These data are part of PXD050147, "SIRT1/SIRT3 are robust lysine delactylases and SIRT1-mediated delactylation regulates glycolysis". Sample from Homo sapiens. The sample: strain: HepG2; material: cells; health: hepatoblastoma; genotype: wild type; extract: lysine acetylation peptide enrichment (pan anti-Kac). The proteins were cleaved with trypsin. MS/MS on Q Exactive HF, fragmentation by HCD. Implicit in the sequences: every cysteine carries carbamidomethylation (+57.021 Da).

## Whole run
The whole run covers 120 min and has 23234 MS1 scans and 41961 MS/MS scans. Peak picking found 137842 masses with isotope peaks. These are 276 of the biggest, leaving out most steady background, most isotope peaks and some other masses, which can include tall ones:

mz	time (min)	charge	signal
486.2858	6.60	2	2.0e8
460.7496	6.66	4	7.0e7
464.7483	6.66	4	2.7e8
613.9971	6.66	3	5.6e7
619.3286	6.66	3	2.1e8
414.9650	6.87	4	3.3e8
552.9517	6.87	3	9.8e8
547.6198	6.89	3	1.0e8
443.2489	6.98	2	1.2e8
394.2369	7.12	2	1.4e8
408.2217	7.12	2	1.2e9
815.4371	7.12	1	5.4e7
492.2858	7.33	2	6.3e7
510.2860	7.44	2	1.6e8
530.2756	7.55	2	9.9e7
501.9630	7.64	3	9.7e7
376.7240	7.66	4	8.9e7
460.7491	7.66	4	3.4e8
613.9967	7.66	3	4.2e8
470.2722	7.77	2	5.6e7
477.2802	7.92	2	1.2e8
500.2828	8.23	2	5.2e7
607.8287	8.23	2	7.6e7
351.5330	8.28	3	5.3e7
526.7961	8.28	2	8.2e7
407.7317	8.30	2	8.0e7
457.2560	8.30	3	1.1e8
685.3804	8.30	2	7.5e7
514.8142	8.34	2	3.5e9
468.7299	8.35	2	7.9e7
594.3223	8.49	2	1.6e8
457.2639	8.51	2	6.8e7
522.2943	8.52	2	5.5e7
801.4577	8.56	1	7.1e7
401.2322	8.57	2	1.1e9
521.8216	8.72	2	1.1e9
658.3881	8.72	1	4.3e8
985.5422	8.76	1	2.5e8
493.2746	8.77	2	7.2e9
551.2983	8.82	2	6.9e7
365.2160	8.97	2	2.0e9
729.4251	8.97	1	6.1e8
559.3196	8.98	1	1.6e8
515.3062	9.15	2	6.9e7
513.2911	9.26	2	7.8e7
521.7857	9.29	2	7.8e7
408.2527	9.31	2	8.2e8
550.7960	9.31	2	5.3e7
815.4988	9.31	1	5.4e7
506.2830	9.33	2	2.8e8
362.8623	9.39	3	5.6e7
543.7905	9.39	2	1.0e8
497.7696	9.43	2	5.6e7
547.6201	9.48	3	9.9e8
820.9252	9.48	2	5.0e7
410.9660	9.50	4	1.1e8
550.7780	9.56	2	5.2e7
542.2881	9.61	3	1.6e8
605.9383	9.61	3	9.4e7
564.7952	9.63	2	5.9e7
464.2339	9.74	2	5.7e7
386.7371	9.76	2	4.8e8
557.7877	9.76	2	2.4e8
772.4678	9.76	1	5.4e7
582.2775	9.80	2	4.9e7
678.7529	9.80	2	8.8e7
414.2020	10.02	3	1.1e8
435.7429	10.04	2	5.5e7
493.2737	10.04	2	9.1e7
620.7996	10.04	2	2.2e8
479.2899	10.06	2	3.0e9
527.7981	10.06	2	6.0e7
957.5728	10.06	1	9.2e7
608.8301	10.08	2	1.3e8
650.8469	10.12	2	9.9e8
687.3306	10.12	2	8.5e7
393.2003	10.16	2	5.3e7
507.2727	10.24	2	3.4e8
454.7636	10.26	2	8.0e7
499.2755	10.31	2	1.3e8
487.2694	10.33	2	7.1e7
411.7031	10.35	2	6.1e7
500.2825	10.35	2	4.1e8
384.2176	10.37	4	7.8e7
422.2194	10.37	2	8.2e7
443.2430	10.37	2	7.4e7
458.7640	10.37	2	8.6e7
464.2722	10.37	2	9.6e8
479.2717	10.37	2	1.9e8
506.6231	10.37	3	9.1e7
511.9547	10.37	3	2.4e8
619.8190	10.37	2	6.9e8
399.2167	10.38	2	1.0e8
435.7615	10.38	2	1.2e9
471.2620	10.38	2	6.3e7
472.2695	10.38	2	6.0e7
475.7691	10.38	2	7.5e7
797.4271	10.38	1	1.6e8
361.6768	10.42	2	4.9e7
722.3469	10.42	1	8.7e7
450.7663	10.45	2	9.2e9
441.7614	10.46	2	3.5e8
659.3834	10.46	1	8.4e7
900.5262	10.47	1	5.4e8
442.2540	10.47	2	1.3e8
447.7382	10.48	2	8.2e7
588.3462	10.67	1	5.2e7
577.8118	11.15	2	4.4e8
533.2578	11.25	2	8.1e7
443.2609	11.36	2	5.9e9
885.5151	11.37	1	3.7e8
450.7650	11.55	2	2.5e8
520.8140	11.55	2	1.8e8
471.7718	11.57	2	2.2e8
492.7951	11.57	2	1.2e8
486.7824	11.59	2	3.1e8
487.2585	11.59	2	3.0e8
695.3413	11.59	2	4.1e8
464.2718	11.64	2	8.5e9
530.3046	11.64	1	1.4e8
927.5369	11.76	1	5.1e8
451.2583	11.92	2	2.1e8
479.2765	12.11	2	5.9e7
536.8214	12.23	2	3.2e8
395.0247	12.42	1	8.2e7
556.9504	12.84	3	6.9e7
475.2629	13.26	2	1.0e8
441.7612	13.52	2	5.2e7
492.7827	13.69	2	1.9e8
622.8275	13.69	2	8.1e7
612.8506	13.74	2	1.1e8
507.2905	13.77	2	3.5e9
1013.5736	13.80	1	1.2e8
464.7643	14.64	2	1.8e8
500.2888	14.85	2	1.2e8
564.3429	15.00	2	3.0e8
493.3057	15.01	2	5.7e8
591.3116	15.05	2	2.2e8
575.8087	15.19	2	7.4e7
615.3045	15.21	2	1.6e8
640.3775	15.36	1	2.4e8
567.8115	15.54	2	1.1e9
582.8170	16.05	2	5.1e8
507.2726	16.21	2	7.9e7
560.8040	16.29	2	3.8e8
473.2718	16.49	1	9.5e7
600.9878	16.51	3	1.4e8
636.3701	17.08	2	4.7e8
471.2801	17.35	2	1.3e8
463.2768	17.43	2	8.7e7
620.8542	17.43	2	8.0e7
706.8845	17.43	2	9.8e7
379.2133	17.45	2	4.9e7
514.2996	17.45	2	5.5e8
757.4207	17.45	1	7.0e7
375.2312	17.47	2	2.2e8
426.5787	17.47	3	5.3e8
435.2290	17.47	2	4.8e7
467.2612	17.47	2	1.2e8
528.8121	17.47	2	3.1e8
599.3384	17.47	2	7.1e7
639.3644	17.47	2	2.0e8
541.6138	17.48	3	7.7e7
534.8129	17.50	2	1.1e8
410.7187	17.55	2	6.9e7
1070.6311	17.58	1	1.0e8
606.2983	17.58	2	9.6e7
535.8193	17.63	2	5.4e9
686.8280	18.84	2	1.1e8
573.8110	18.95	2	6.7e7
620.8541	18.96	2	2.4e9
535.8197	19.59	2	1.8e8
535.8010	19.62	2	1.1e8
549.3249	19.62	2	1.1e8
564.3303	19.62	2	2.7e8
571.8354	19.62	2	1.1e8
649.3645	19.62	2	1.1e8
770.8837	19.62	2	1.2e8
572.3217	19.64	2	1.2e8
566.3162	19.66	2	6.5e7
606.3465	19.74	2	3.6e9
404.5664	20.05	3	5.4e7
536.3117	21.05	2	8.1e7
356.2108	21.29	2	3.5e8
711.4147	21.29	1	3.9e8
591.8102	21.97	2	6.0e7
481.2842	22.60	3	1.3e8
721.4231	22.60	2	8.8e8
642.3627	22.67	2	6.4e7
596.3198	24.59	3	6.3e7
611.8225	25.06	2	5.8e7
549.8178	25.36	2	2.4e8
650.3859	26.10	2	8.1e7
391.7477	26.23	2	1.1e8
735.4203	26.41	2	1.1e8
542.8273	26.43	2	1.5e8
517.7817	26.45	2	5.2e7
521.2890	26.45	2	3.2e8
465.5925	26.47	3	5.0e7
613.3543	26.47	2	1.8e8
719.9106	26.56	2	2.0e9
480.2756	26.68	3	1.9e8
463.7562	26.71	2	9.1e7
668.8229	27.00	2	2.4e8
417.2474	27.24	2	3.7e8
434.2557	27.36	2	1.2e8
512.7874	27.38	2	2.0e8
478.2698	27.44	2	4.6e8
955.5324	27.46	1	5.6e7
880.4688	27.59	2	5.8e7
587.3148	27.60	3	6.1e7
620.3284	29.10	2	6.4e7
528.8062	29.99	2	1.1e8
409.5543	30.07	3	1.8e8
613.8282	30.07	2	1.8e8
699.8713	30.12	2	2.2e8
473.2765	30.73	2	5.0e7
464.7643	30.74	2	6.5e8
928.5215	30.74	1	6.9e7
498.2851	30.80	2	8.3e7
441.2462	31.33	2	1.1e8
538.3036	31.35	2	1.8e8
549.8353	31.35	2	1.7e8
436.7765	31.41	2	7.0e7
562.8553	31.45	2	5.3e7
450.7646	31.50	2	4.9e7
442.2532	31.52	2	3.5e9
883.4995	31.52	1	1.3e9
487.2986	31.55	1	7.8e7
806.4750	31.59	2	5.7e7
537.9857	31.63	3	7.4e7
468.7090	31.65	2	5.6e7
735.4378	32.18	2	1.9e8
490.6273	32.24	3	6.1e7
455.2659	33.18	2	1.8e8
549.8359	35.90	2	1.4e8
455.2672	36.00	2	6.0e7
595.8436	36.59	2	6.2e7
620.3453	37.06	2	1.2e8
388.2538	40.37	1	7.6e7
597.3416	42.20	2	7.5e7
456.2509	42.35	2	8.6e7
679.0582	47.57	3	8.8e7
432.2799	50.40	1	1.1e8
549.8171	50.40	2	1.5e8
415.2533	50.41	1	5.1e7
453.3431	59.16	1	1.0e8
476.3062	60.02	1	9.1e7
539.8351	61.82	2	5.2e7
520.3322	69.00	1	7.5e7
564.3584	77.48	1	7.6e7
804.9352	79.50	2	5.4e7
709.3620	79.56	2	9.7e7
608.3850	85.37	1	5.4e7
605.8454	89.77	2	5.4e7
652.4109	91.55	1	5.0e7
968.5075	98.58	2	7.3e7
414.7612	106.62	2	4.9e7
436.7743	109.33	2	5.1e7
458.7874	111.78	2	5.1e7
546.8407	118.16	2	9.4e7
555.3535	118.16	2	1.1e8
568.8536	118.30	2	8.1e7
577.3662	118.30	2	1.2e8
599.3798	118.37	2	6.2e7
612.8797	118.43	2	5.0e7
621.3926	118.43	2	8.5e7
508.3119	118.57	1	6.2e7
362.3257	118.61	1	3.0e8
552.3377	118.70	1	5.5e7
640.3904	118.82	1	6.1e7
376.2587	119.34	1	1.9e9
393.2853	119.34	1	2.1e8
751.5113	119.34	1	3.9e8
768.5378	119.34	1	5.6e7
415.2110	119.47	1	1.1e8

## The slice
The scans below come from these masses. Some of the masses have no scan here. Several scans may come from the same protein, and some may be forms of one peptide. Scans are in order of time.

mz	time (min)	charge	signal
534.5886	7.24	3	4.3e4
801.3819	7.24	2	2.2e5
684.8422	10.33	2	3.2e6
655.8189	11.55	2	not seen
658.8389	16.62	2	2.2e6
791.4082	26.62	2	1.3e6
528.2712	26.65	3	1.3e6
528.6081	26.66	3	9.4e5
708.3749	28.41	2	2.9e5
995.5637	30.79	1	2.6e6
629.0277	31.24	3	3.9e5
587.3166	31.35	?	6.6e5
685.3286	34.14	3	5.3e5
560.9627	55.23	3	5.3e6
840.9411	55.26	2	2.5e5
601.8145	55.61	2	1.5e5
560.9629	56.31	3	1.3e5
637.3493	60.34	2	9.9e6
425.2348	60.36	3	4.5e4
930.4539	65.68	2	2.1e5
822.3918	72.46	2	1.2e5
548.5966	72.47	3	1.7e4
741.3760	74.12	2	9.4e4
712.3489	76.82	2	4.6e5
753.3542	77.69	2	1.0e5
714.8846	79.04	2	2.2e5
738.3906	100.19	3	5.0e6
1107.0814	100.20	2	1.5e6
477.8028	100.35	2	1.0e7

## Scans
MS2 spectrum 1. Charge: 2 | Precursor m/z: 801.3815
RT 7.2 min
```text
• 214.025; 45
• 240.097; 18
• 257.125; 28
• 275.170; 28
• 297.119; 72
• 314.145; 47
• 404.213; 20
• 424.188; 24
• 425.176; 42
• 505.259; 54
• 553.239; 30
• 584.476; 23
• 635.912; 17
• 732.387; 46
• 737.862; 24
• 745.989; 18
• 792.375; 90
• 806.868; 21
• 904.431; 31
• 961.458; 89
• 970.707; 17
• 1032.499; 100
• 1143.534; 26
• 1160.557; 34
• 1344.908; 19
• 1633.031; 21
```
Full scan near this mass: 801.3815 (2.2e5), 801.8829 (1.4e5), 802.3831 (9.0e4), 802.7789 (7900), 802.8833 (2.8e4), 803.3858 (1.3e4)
Suggested sequence: QGQQQAGGDGK[+42.0106]TEQK
Posterior probability: 0.98
From: a variant or close relative of Heterogeneous nuclear ribonucleoprotein U (HNRNPU, Q00839)
Annotation:
1032.499 → y10
792.375 → precursor-H2O^2
961.458 → y9
297.119 → b3-NH3
505.259 → y4
314.145 → b3
732.387 → y6
425.176 → b4-NH3
1160.557 → y11
904.431 → y8
553.239 → b5-NH3
257.125 → int QQ
275.170 → y2
1143.534 → y11-NH3
424.188 → b4-H2O
404.213 → y3

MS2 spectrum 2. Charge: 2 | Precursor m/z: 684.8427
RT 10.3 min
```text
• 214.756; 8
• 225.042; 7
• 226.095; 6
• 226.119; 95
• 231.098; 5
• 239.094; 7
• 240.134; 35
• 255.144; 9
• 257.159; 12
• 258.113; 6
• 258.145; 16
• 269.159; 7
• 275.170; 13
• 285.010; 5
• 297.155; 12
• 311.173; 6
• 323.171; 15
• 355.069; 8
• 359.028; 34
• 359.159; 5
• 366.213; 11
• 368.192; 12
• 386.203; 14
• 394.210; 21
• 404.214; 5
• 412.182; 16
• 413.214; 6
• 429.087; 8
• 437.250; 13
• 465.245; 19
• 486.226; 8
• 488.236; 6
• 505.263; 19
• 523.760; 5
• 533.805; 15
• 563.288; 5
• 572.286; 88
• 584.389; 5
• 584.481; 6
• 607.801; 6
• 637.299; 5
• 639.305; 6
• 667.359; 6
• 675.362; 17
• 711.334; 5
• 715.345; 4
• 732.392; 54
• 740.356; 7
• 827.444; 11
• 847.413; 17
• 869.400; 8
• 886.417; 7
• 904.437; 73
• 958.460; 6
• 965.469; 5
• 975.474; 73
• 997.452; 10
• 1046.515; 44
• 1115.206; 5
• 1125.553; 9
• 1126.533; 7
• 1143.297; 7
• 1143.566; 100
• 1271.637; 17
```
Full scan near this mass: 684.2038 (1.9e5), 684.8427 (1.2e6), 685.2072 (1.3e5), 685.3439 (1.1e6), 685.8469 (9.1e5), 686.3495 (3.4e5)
Suggested sequence: PGAPAAGDGK[+42.0106]TEQK
Posterior probability: 0.99
From: Heterogeneous nuclear ribonucleoprotein U (HNRNPU, Q00839)
Annotation:
1143.566 → y11
226.119 → b3
572.286 → y11^2
975.474 → y9
904.437 → y8
732.392 → y6
1046.515 → y10
240.134 → int APA
394.210 → b5
465.245 → b6
505.263 → y4
675.362 → y5
847.413 → y7
1271.637 → y13
258.145 → y2-NH3
412.182 → int PAAGD
323.171 → b4
386.203 → y3-H2O
437.250 → a6
275.170 → y2
297.155 → int GAPA
257.159 → y2-H2O
366.213 → a5
1125.553 → y11-H2O
886.417 → y8-H2O
1126.533 → y11-NH3
311.173 → int APAA
958.460 → y9-NH3
488.236 → y9^2
607.801 → y12^2
637.299 → b8
523.760 → y10^2
404.214 → y3
231.098 → int TE
563.288 → y11-H2O^2
965.469 → b11
359.159 → int TEQ

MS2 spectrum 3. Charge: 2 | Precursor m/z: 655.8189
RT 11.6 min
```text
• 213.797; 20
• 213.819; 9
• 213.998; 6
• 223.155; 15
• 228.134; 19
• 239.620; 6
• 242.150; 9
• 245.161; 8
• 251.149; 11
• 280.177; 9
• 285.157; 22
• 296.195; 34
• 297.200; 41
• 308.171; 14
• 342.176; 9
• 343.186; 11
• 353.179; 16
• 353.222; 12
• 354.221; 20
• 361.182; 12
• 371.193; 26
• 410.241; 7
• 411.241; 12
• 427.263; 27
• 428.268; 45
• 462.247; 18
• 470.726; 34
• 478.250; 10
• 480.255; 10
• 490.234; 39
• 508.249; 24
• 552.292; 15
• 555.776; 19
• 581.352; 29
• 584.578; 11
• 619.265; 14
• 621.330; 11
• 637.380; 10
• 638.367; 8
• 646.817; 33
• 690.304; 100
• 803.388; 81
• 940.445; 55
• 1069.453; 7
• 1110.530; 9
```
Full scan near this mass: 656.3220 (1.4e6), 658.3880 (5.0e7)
Suggested sequence: EAK[+42.0106]HIAEEADR
Posterior probability: 0.99
From: Isoform 2 of Tropomyosin alpha-3 chain (TPM3, P06753-2) (or a close relative)
Annotation:
690.304 → y6
803.388 → y7
940.445 → y8
470.726 → y8^2
646.817 → precursor-H2O^2
371.193 → b3
508.249 → b4
555.776 → y9^2
353.179 → b3-H2O
223.155 → int HI-CO
619.265 → y5
308.171 → int K[+42.0106]H
361.182 → y3
251.149 → int HI
621.330 → b5
480.255 → a4
242.150 → int AK[+42.0106]
280.177 → int K[+42.0106]H-CO

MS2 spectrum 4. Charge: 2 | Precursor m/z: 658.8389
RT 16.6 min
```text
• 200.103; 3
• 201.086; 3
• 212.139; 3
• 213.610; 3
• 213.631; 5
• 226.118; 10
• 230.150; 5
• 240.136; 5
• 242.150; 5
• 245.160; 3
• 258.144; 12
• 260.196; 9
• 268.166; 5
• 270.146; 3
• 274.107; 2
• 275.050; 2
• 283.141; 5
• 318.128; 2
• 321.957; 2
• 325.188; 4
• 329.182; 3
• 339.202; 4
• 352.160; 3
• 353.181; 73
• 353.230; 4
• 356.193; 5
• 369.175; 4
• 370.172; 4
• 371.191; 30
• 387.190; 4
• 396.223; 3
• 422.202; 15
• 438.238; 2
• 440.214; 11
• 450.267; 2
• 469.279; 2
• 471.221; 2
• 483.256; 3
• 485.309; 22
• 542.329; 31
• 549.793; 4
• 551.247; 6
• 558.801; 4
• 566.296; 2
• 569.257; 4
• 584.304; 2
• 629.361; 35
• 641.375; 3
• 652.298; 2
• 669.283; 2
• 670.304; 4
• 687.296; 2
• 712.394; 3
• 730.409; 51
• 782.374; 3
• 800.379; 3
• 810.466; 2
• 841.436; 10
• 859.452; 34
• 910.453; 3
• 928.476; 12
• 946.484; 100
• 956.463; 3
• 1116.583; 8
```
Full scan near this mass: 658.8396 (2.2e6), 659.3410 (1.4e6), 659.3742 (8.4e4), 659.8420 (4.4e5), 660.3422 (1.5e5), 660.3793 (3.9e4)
Suggested sequence: EAK[+42.0106]SETSGPQIK
Posterior probability: 0.99
From: Nuclear migration protein nudC (NUDC, Q9Y266)
Annotation:
946.484 → y9
353.181 → b3-H2O
730.409 → y7
629.361 → y6
859.452 → y8
542.329 → y5
371.191 → b3
485.309 → y4
928.476 → y9-H2O
258.144 → int K[+42.0106]S
440.214 → b4-H2O
841.436 → y8-H2O
226.118 → int PQ
260.196 → y2
1116.583 → y10
230.150 → int K[+42.0106]S-CO
283.141 → int GPQ
240.136 → int K[+42.0106]S-H2O
242.150 → int AK[+42.0106]
558.801 → y10^2
369.175 → int K[+42.0106]SE-H2O
549.793 → y10-H2O^2
370.172 → int SGPQ
339.202 → int PQI
670.304 → b6-H2O
387.190 → int K[+42.0106]SE
569.257 → b5-H2O
201.086 → b2
396.223 → int GPQI
712.394 → y7-H2O
329.182 → int AK[+42.0106]S
318.128 → int SET

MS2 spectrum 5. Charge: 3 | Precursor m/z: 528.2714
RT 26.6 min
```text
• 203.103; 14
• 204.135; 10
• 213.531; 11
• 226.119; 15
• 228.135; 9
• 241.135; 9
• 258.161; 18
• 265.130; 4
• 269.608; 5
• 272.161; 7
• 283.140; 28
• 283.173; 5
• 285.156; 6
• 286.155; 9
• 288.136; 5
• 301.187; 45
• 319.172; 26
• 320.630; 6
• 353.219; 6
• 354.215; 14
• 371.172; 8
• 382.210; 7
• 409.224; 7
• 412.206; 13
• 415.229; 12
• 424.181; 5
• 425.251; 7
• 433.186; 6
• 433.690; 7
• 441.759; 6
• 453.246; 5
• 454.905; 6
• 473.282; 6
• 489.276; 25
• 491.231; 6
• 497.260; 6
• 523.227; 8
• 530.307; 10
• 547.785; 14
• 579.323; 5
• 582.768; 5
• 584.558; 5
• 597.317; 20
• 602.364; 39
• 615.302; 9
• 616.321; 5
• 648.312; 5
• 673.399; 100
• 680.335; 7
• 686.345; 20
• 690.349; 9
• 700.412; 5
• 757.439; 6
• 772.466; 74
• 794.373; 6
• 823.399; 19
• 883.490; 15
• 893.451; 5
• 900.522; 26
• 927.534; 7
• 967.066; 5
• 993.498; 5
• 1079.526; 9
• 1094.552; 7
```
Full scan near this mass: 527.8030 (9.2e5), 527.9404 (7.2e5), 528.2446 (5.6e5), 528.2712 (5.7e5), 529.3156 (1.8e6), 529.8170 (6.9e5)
Suggested sequence: TTWVTK[+42.0106]HAAENPGK at M+1
Posterior probability: 0.99
From: Heterogeneous nuclear ribonucleoprotein U (HNRNPU, Q00839)
Annotation:
301.187 → y3
686.345 → y7
597.317 → y11^2
823.399 → y8
203.103 → b2
547.785 → y10^2
412.206 → y8^2
415.229 → y4
204.135 → y2
615.302 → y6
690.349 → y12^2
371.172 → b3-H2O
1094.552 → y10
497.260 → y9^2
993.498 → y9

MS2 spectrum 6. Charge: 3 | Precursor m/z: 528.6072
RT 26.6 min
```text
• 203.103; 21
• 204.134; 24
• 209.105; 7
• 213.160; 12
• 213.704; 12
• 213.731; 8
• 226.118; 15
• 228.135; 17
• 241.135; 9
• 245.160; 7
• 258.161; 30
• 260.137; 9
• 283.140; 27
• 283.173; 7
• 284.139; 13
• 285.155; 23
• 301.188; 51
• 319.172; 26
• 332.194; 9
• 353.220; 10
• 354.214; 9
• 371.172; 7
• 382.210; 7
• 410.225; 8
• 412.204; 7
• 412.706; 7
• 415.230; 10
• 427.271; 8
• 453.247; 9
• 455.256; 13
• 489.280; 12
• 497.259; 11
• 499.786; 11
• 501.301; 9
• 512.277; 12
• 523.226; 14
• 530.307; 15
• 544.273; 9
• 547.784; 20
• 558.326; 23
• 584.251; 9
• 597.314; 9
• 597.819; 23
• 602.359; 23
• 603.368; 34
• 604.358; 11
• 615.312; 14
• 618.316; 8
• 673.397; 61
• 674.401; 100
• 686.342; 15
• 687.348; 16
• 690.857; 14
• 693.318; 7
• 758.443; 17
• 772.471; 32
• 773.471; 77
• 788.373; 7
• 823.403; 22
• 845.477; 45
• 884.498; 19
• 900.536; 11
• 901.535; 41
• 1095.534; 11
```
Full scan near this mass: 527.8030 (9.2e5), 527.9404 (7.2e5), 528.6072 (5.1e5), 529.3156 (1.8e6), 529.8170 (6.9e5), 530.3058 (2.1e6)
Suggested sequence: TTWVTK[+42.0106]HAAENPGK at M+2
Posterior probability: 0.99
From: Heterogeneous nuclear ribonucleoprotein U (HNRNPU, Q00839)
Annotation:
301.188 → y3
204.134 → y2
597.819 → y11^2 isotope
823.403 → y8
203.103 → b2
547.784 → y10^2
687.348 → y7 isotope
686.342 → y7
615.312 → y6
497.259 → y9^2
415.230 → y4
544.273 → y5
597.314 → y11^2
371.172 → b3-H2O
412.706 → y8^2 isotope
412.204 → y8^2

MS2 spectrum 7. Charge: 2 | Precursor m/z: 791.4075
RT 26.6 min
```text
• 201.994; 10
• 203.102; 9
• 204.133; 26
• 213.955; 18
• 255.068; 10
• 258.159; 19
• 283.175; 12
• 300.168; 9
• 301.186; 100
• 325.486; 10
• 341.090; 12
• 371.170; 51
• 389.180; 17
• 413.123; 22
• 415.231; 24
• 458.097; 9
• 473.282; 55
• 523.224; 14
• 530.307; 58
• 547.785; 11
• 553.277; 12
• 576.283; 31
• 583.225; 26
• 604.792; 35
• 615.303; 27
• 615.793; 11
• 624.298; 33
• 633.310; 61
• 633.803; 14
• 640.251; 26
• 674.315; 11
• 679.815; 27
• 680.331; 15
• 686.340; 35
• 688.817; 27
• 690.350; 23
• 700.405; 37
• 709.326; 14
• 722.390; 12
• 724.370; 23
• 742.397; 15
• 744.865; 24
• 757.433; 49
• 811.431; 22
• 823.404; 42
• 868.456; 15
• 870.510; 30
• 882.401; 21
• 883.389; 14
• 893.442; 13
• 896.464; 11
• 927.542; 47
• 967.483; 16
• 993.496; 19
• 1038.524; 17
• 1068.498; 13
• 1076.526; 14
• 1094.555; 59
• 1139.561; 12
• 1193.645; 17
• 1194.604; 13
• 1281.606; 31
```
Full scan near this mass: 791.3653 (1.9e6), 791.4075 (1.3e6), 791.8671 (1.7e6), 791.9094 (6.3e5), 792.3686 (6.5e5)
Suggested sequence: TTWVTK[+42.0106]HAAENPGK
Posterior probability: 0.99
From: Heterogeneous nuclear ribonucleoprotein U (HNRNPU, Q00839)
Annotation:
301.186 → y3
1094.555 → y10
371.170 → b3-H2O
823.404 → y8
686.340 → y7
1281.606 → b11
615.303 → y6
204.133 → y2
415.231 → y4
690.350 → y12^2
993.496 → y9
1038.524 → b9
389.180 → b3
1193.645 → y11
967.483 → b8
283.175 → y3-H2O
896.464 → b7
547.785 → y10^2
203.102 → b2

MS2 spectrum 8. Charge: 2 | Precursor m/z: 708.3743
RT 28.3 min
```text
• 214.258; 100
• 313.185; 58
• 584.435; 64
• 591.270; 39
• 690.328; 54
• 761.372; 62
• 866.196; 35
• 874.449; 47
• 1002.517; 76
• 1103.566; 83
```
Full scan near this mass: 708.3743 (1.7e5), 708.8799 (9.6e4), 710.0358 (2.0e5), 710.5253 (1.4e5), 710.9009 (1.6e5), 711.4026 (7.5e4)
Suggested sequence: AAK[+42.0106]TQLAVCQQR
Posterior probability: 0.98
From: Peptidyl-prolyl cis-trans isomerase FKBP4 (FKBP4, Q02790)
Annotation:
1103.566 → y9
1002.517 → y8
761.372 → y6
313.185 → b3
690.328 → y5
874.449 → y7
591.270 → y4

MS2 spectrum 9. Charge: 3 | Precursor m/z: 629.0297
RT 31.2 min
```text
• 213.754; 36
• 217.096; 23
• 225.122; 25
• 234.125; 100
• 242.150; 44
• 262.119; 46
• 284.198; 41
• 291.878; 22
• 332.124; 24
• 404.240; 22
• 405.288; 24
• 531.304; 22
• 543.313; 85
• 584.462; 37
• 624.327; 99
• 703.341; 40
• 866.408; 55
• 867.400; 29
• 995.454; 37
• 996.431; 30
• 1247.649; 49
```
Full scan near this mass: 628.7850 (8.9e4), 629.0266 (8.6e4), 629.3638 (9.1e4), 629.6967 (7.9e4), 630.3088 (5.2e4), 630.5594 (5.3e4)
Suggested sequence: no reliable match

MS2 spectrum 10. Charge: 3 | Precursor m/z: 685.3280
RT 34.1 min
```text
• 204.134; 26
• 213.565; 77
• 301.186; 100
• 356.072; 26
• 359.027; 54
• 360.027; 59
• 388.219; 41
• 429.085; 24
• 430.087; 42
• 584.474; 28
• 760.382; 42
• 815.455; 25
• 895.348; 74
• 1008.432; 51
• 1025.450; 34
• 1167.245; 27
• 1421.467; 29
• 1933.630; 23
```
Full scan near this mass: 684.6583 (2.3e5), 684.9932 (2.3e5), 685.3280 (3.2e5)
Suggested sequence: DAENHEAQLK[+42.0106]NGSLDSPGK at M+2
Posterior probability: 0.85
From: Nuclear migration protein nudC (NUDC, Q9Y266)
Annotation:
301.186 → y3
895.348 → b8
1008.432 → b9
760.382 → y8
388.219 → y4
204.134 → y2

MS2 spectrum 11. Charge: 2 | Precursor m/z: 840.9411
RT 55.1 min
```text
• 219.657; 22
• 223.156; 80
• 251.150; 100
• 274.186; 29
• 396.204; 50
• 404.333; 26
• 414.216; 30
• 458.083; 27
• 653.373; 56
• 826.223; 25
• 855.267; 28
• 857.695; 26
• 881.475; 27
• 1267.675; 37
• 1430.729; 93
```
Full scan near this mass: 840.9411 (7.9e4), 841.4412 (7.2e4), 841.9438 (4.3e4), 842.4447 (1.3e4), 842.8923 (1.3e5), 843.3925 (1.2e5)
Suggested sequence: HLYTK[+42.0106]DIDIHEVR
Posterior probability: 0.90
From: Heterogeneous nuclear ribonucleoprotein U (HNRNPU, Q00839)
Annotation:
251.150 → b2
1430.729 → y11
223.156 → a2
653.373 → y5
396.204 → b3-H2O
1267.675 → y10
414.216 → b3
274.186 → y2
881.475 → y7

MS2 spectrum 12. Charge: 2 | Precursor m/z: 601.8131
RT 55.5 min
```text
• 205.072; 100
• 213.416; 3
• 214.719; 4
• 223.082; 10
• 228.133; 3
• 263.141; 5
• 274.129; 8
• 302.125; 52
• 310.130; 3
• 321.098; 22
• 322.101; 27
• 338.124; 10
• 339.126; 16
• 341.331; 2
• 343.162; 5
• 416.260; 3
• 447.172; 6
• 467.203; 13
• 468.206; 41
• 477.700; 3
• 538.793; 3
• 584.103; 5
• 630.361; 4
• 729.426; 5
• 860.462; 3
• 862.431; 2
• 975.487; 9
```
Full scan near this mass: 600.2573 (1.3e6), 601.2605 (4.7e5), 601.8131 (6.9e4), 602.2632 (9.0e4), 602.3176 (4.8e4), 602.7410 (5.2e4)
Suggested sequence: GK[+42.0106]DMVVDIQR
Posterior probability: 0.85
Alternatives: [+42.0106]-GKDMVVDIQR - 0.05
Localization is not certain.
From: Nuclear migration protein nudC (NUDC, Q9Y266)
Annotation (top candidate):
975.487 → y8
343.162 → b3
729.426 → y6
630.361 → y5
860.462 → y7
228.133 → b2
416.260 → y3

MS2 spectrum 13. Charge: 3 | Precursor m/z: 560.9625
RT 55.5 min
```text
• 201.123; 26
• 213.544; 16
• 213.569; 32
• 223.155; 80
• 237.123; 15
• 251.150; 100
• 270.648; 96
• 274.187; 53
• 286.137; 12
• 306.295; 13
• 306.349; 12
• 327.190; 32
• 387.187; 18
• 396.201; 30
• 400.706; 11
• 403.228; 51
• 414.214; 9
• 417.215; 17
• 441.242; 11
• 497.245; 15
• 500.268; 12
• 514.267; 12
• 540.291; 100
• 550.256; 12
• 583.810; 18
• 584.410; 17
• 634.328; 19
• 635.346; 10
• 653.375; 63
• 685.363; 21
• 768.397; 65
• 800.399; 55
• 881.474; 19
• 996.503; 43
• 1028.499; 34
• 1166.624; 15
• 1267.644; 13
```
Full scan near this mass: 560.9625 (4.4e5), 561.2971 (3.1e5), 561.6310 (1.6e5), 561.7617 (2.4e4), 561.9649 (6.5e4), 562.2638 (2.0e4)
The same neutral mass as scan 11, at another charge and at about the same time. Shared peaks include that scan's b2, b3, y2, y5 and y7.
Suggested sequence: HLYTK[+42.0106]DIDIHEVR
Posterior probability: 0.99
From: Heterogeneous nuclear ribonucleoprotein U (HNRNPU, Q00839)
Annotation:
251.150 → b2
540.291 → y4
270.648 → y4^2
223.155 → a2
768.397 → y6
653.375 → y5
800.399 → b6
274.187 → y2
403.228 → y3
996.503 → y8
1028.499 → b8
327.190 → y5^2
396.201 → b3-H2O
685.363 → b5
881.474 → y7
634.328 → y10^2
387.187 → int TK[+42.0106]D
583.810 → y9^2
1166.624 → y9
497.245 → b4-H2O
1267.644 → y10
286.137 → int K[+42.0106]D
500.268 → int TK[+42.0106]DI
400.706 → b6^2
441.242 → y7^2
414.214 → b3

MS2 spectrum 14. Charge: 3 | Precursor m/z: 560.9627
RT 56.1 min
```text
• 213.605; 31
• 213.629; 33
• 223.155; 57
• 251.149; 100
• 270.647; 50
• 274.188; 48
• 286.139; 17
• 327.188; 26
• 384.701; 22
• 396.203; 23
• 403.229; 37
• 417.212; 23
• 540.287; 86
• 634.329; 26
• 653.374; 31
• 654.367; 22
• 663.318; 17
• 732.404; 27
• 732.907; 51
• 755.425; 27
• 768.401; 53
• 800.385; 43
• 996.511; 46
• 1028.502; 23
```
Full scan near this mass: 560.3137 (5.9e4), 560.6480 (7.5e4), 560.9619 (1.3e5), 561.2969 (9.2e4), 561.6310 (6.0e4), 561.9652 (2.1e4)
Same precursor as scan 13. The peaks in common include that scan's y3, y4, y4^2, y5, y5^2, y6, y8 and y10^2.
Suggested sequence: HLYTK[+42.0106]DIDIHEVR
Posterior probability: 0.99
From: Heterogeneous nuclear ribonucleoprotein U (HNRNPU, Q00839)
Annotation:
251.149 → b2
540.287 → y4
223.155 → a2
768.401 → y6
270.647 → y4^2
274.188 → y2
996.511 → y8
800.385 → b6
403.229 → y3
653.374 → y5
327.188 → y5^2
634.329 → y10^2
1028.502 → b8
396.203 → b3-H2O
384.701 → y6^2
286.139 → int K[+42.0106]D

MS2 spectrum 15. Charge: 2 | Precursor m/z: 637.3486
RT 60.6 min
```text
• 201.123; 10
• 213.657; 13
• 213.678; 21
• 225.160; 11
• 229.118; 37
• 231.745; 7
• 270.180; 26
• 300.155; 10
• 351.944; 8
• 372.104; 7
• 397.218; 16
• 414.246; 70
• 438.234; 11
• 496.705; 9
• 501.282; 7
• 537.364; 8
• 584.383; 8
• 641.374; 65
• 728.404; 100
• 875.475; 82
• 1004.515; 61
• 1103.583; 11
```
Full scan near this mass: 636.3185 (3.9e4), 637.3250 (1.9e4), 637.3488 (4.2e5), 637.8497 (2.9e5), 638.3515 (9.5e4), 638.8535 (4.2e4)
Suggested sequence: GIVEFSGK[+42.0106]PAAR
Posterior probability: 0.99
From: Non-POU domain-containing octamer-binding protein (NONO, Q15233)
Annotation:
728.404 → y7
875.475 → y8
414.246 → y4
641.374 → y6
1004.515 → y9
229.118 → int VE
270.180 → b3
397.218 → y4-NH3
1103.583 → y10
438.234 → y8^2
201.123 → int VE-CO

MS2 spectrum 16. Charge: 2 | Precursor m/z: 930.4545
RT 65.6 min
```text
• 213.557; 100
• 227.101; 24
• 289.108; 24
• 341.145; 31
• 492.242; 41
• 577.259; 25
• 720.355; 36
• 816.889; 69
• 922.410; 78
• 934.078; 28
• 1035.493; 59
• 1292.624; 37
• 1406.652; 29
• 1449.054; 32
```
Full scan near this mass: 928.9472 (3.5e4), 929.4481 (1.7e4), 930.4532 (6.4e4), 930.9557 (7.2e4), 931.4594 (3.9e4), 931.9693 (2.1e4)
Suggested sequence: INPENSK[+42.0106]LSDLDSETR
Posterior probability: 0.90
From: Nuclear migration protein nudC (NUDC, Q9Y266)
Annotation:
922.410 → y8
816.889 → y14^2
1035.493 → y9
492.242 → y4
1292.624 → y11
720.355 → y6
341.145 → int NPE
1406.652 → y12
227.101 → int PE

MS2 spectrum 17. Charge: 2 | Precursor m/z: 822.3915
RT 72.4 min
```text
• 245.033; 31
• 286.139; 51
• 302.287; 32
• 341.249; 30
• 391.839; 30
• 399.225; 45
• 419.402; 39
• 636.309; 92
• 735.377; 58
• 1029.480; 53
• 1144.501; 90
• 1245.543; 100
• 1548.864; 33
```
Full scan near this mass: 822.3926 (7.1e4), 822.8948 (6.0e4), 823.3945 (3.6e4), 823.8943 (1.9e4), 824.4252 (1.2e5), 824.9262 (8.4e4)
Suggested sequence: IDK[+42.0106]TDYMVGSYGPR
Posterior probability: 0.85
From: Rho GDP-dissociation inhibitor 1 (ARHGDIA, P52565)
Annotation:
1245.543 → y11
636.309 → y6
1144.501 → y10
735.377 → y7
1029.480 → y9
286.139 → int DK[+42.0106]
399.225 → b3

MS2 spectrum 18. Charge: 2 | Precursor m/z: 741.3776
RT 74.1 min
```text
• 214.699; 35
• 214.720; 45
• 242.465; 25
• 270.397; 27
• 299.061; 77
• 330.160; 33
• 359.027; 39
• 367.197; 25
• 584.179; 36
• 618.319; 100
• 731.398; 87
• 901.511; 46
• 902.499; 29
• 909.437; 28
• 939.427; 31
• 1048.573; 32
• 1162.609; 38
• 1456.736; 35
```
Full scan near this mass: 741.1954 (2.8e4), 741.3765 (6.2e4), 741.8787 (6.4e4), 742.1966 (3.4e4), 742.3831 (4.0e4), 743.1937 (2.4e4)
Suggested sequence: STMNFK[+42.0106]IGGVTER
Posterior probability: 0.90
From: Fumarate hydratase, mitochondrial (FH, P07954)
Annotation:
618.319 → y6
731.398 → y7
901.511 → y8
1162.609 → y10
1048.573 → y9

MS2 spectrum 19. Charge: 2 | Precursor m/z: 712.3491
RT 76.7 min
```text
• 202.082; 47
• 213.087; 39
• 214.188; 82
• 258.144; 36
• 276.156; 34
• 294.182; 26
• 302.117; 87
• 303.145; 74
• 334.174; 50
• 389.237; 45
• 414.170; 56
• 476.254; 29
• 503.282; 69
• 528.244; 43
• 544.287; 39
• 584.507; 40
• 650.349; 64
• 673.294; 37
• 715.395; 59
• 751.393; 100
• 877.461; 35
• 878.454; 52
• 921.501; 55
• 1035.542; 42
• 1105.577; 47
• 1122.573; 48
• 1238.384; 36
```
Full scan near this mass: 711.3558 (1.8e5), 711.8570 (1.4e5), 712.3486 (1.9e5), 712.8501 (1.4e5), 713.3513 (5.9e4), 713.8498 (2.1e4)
Suggested sequence: [+42.0106]-MQSNK[+42.0106]TFNLEK
Posterior probability: 0.99
From: Non-POU domain-containing octamer-binding protein (NONO, Q15233)
Annotation:
751.393 → y6
302.117 → b2
503.282 → y4
650.349 → y5
921.501 → y7
1122.573 → y9
202.082 → int SN
389.237 → y3
1035.542 → y8
673.294 → b5
258.144 → y2-H2O
276.156 → y2

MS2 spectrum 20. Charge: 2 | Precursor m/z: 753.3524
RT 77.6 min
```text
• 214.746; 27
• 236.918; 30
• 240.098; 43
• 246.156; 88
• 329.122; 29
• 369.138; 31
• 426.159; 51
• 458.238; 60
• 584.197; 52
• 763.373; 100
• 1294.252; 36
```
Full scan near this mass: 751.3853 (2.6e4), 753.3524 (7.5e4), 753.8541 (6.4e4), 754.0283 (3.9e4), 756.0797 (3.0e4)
Suggested sequence: [-17.0265]-QQEGFK[+42.0106]GTFPDAR
Posterior probability: 0.99
From: Non-POU domain-containing octamer-binding protein (NONO, Q15233)
Annotation:
763.373 → y7
246.156 → y2
458.238 → y4
426.159 → b4
240.098 → b2
369.138 → b3

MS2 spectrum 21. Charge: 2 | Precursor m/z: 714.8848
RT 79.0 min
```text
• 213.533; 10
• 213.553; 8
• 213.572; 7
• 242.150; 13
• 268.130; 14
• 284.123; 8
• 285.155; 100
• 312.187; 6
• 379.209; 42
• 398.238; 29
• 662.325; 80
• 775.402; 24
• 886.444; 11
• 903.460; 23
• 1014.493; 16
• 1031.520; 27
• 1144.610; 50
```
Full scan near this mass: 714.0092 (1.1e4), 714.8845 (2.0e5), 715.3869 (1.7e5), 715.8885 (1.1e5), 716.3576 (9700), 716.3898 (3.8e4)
Suggested sequence: NK[+42.0106]LQQLPADFGR
Posterior probability: 0.85
Alternatives: [+42.0106]-NKLQQLPADFGR - 0.10
Localization is not certain.
From: Leucine-rich repeat-containing protein 59 (LRRC59, Q96AG4)
Annotation (top candidate):
285.155 → b2
662.325 → y6
1144.610 → y10
379.209 → y3
398.238 → b3
1031.520 → y9
775.402 → y7
903.460 → y8
1014.493 → y9-NH3
268.130 → b2-NH3
242.150 → int LQ
886.444 → y8-NH3
284.123 → int PAD

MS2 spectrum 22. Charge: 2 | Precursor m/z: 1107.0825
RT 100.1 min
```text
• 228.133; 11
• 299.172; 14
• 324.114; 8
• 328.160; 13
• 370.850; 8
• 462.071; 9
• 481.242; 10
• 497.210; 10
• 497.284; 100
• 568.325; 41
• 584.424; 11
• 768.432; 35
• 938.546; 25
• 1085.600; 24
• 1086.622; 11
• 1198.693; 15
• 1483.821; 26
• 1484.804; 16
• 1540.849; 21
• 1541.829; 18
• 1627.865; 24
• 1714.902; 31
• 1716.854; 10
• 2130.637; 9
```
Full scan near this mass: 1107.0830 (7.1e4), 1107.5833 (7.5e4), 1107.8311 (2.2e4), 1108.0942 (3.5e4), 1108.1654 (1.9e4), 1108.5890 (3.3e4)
Suggested sequence: EAAGK[+42.0106]SSGPTSLFAVTVAPPGAR
Posterior probability: 0.90
From: Heterogeneous nuclear ribonucleoprotein U (HNRNPU, Q00839)
Annotation:
497.284 → y5
568.325 → y6
768.432 → y8
1714.902 → y18
1483.821 → y15
938.546 → y10
1627.865 → y17
1085.600 → y11
1540.849 → y16
1198.693 → y12
299.172 → int AGK[+42.0106]
228.133 → int GK[+42.0106]
1716.854 → b18
481.242 → b5-H2O

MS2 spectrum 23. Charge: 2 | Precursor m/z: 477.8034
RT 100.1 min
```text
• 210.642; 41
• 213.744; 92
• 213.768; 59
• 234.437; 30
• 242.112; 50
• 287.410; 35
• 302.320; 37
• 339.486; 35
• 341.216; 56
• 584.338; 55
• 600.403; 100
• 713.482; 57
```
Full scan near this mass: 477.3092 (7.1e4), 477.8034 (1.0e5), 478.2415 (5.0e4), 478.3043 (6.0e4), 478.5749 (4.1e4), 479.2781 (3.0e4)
Suggested sequence: [+42.0106]-AQLGK[+42.0106]LLK
Posterior probability: 0.75
Alternatives: [+42.0106]-AQLGKLLK[+42.0106] - 0.15
Localization is not certain.
From: NEDD8-activating enzyme E1 regulatory subunit (NAE1, Q13564)
Annotation (top candidate):
600.403 → y5
713.482 → y6
341.216 → int LGK[+42.0106]
242.112 → b2

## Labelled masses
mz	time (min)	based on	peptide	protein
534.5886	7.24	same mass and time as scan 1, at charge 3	QGQQQAGGDGK[+42.0106]TEQK	a variant or close relative of HNRNPU
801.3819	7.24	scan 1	QGQQQAGGDGK[+42.0106]TEQK	a variant or close relative of HNRNPU
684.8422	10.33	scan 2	PGAPAAGDGK[+42.0106]TEQK	HNRNPU
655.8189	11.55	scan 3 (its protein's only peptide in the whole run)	EAK[+42.0106]HIAEEADR	TPM3 (or a close relative) (rests on one peptide)
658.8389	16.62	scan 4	EAK[+42.0106]SETSGPQIK	NUDC
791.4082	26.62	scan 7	TTWVTK[+42.0106]HAAENPGK	HNRNPU
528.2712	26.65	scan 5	TTWVTK[+42.0106]HAAENPGK at M+1	HNRNPU
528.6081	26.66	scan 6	TTWVTK[+42.0106]HAAENPGK at M+2	HNRNPU
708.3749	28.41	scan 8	AAK[+42.0106]TQLAVCQQR	FKBP4
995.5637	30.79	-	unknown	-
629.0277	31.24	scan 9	unknown	-
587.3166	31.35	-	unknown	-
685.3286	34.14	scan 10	DAENHEAQLK[+42.0106]NGSLDSPGK at M+2	NUDC
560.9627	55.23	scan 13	HLYTK[+42.0106]DIDIHEVR	HNRNPU
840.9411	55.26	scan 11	HLYTK[+42.0106]DIDIHEVR	HNRNPU
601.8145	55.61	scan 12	GK[+42.0106]DMVVDIQR (site uncertain)	NUDC
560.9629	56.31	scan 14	HLYTK[+42.0106]DIDIHEVR	HNRNPU
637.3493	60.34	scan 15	GIVEFSGK[+42.0106]PAAR	NONO
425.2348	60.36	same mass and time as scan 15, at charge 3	GIVEFSGK[+42.0106]PAAR	NONO
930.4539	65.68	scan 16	INPENSK[+42.0106]LSDLDSETR	NUDC
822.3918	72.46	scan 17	IDK[+42.0106]TDYMVGSYGPR	ARHGDIA
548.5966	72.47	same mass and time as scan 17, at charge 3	IDK[+42.0106]TDYMVGSYGPR	ARHGDIA
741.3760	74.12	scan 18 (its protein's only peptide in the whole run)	STMNFK[+42.0106]IGGVTER	FH (rests on one peptide)
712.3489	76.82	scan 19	[+42.0106]-MQSNK[+42.0106]TFNLEK	NONO
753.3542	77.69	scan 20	[-17.0265]-QQEGFK[+42.0106]GTFPDAR	NONO
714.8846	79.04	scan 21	NK[+42.0106]LQQLPADFGR (site uncertain)	LRRC59
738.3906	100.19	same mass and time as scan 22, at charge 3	EAAGK[+42.0106]SSGPTSLFAVTVAPPGAR	HNRNPU
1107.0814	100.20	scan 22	EAAGK[+42.0106]SSGPTSLFAVTVAPPGAR	HNRNPU
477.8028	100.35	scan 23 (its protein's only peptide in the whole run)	[+42.0106]-AQLGK[+42.0106]LLK (site uncertain)	NAE1 (rests on one peptide)

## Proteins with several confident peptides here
- Scans 1, 2, 5, 6, 7, 11, 13, 14 and 22: 5 peptides of Heterogeneous nuclear ribonucleoprotein U (HNRNPU, Q00839) or of its close relatives.
- Scans 4, 10, 12 and 16: 4 peptides of Nuclear migration protein nudC (NUDC, Q9Y266). These scans cover residues 94-105, 124-142, 195-204 and 269-284 of its 331 residues.
- Scans 15, 19 and 20: 3 peptides of Non-POU domain-containing octamer-binding protein (NONO, Q15233). These scans cover residues 1-11, 191-202 and 366-378 of its 471 residues.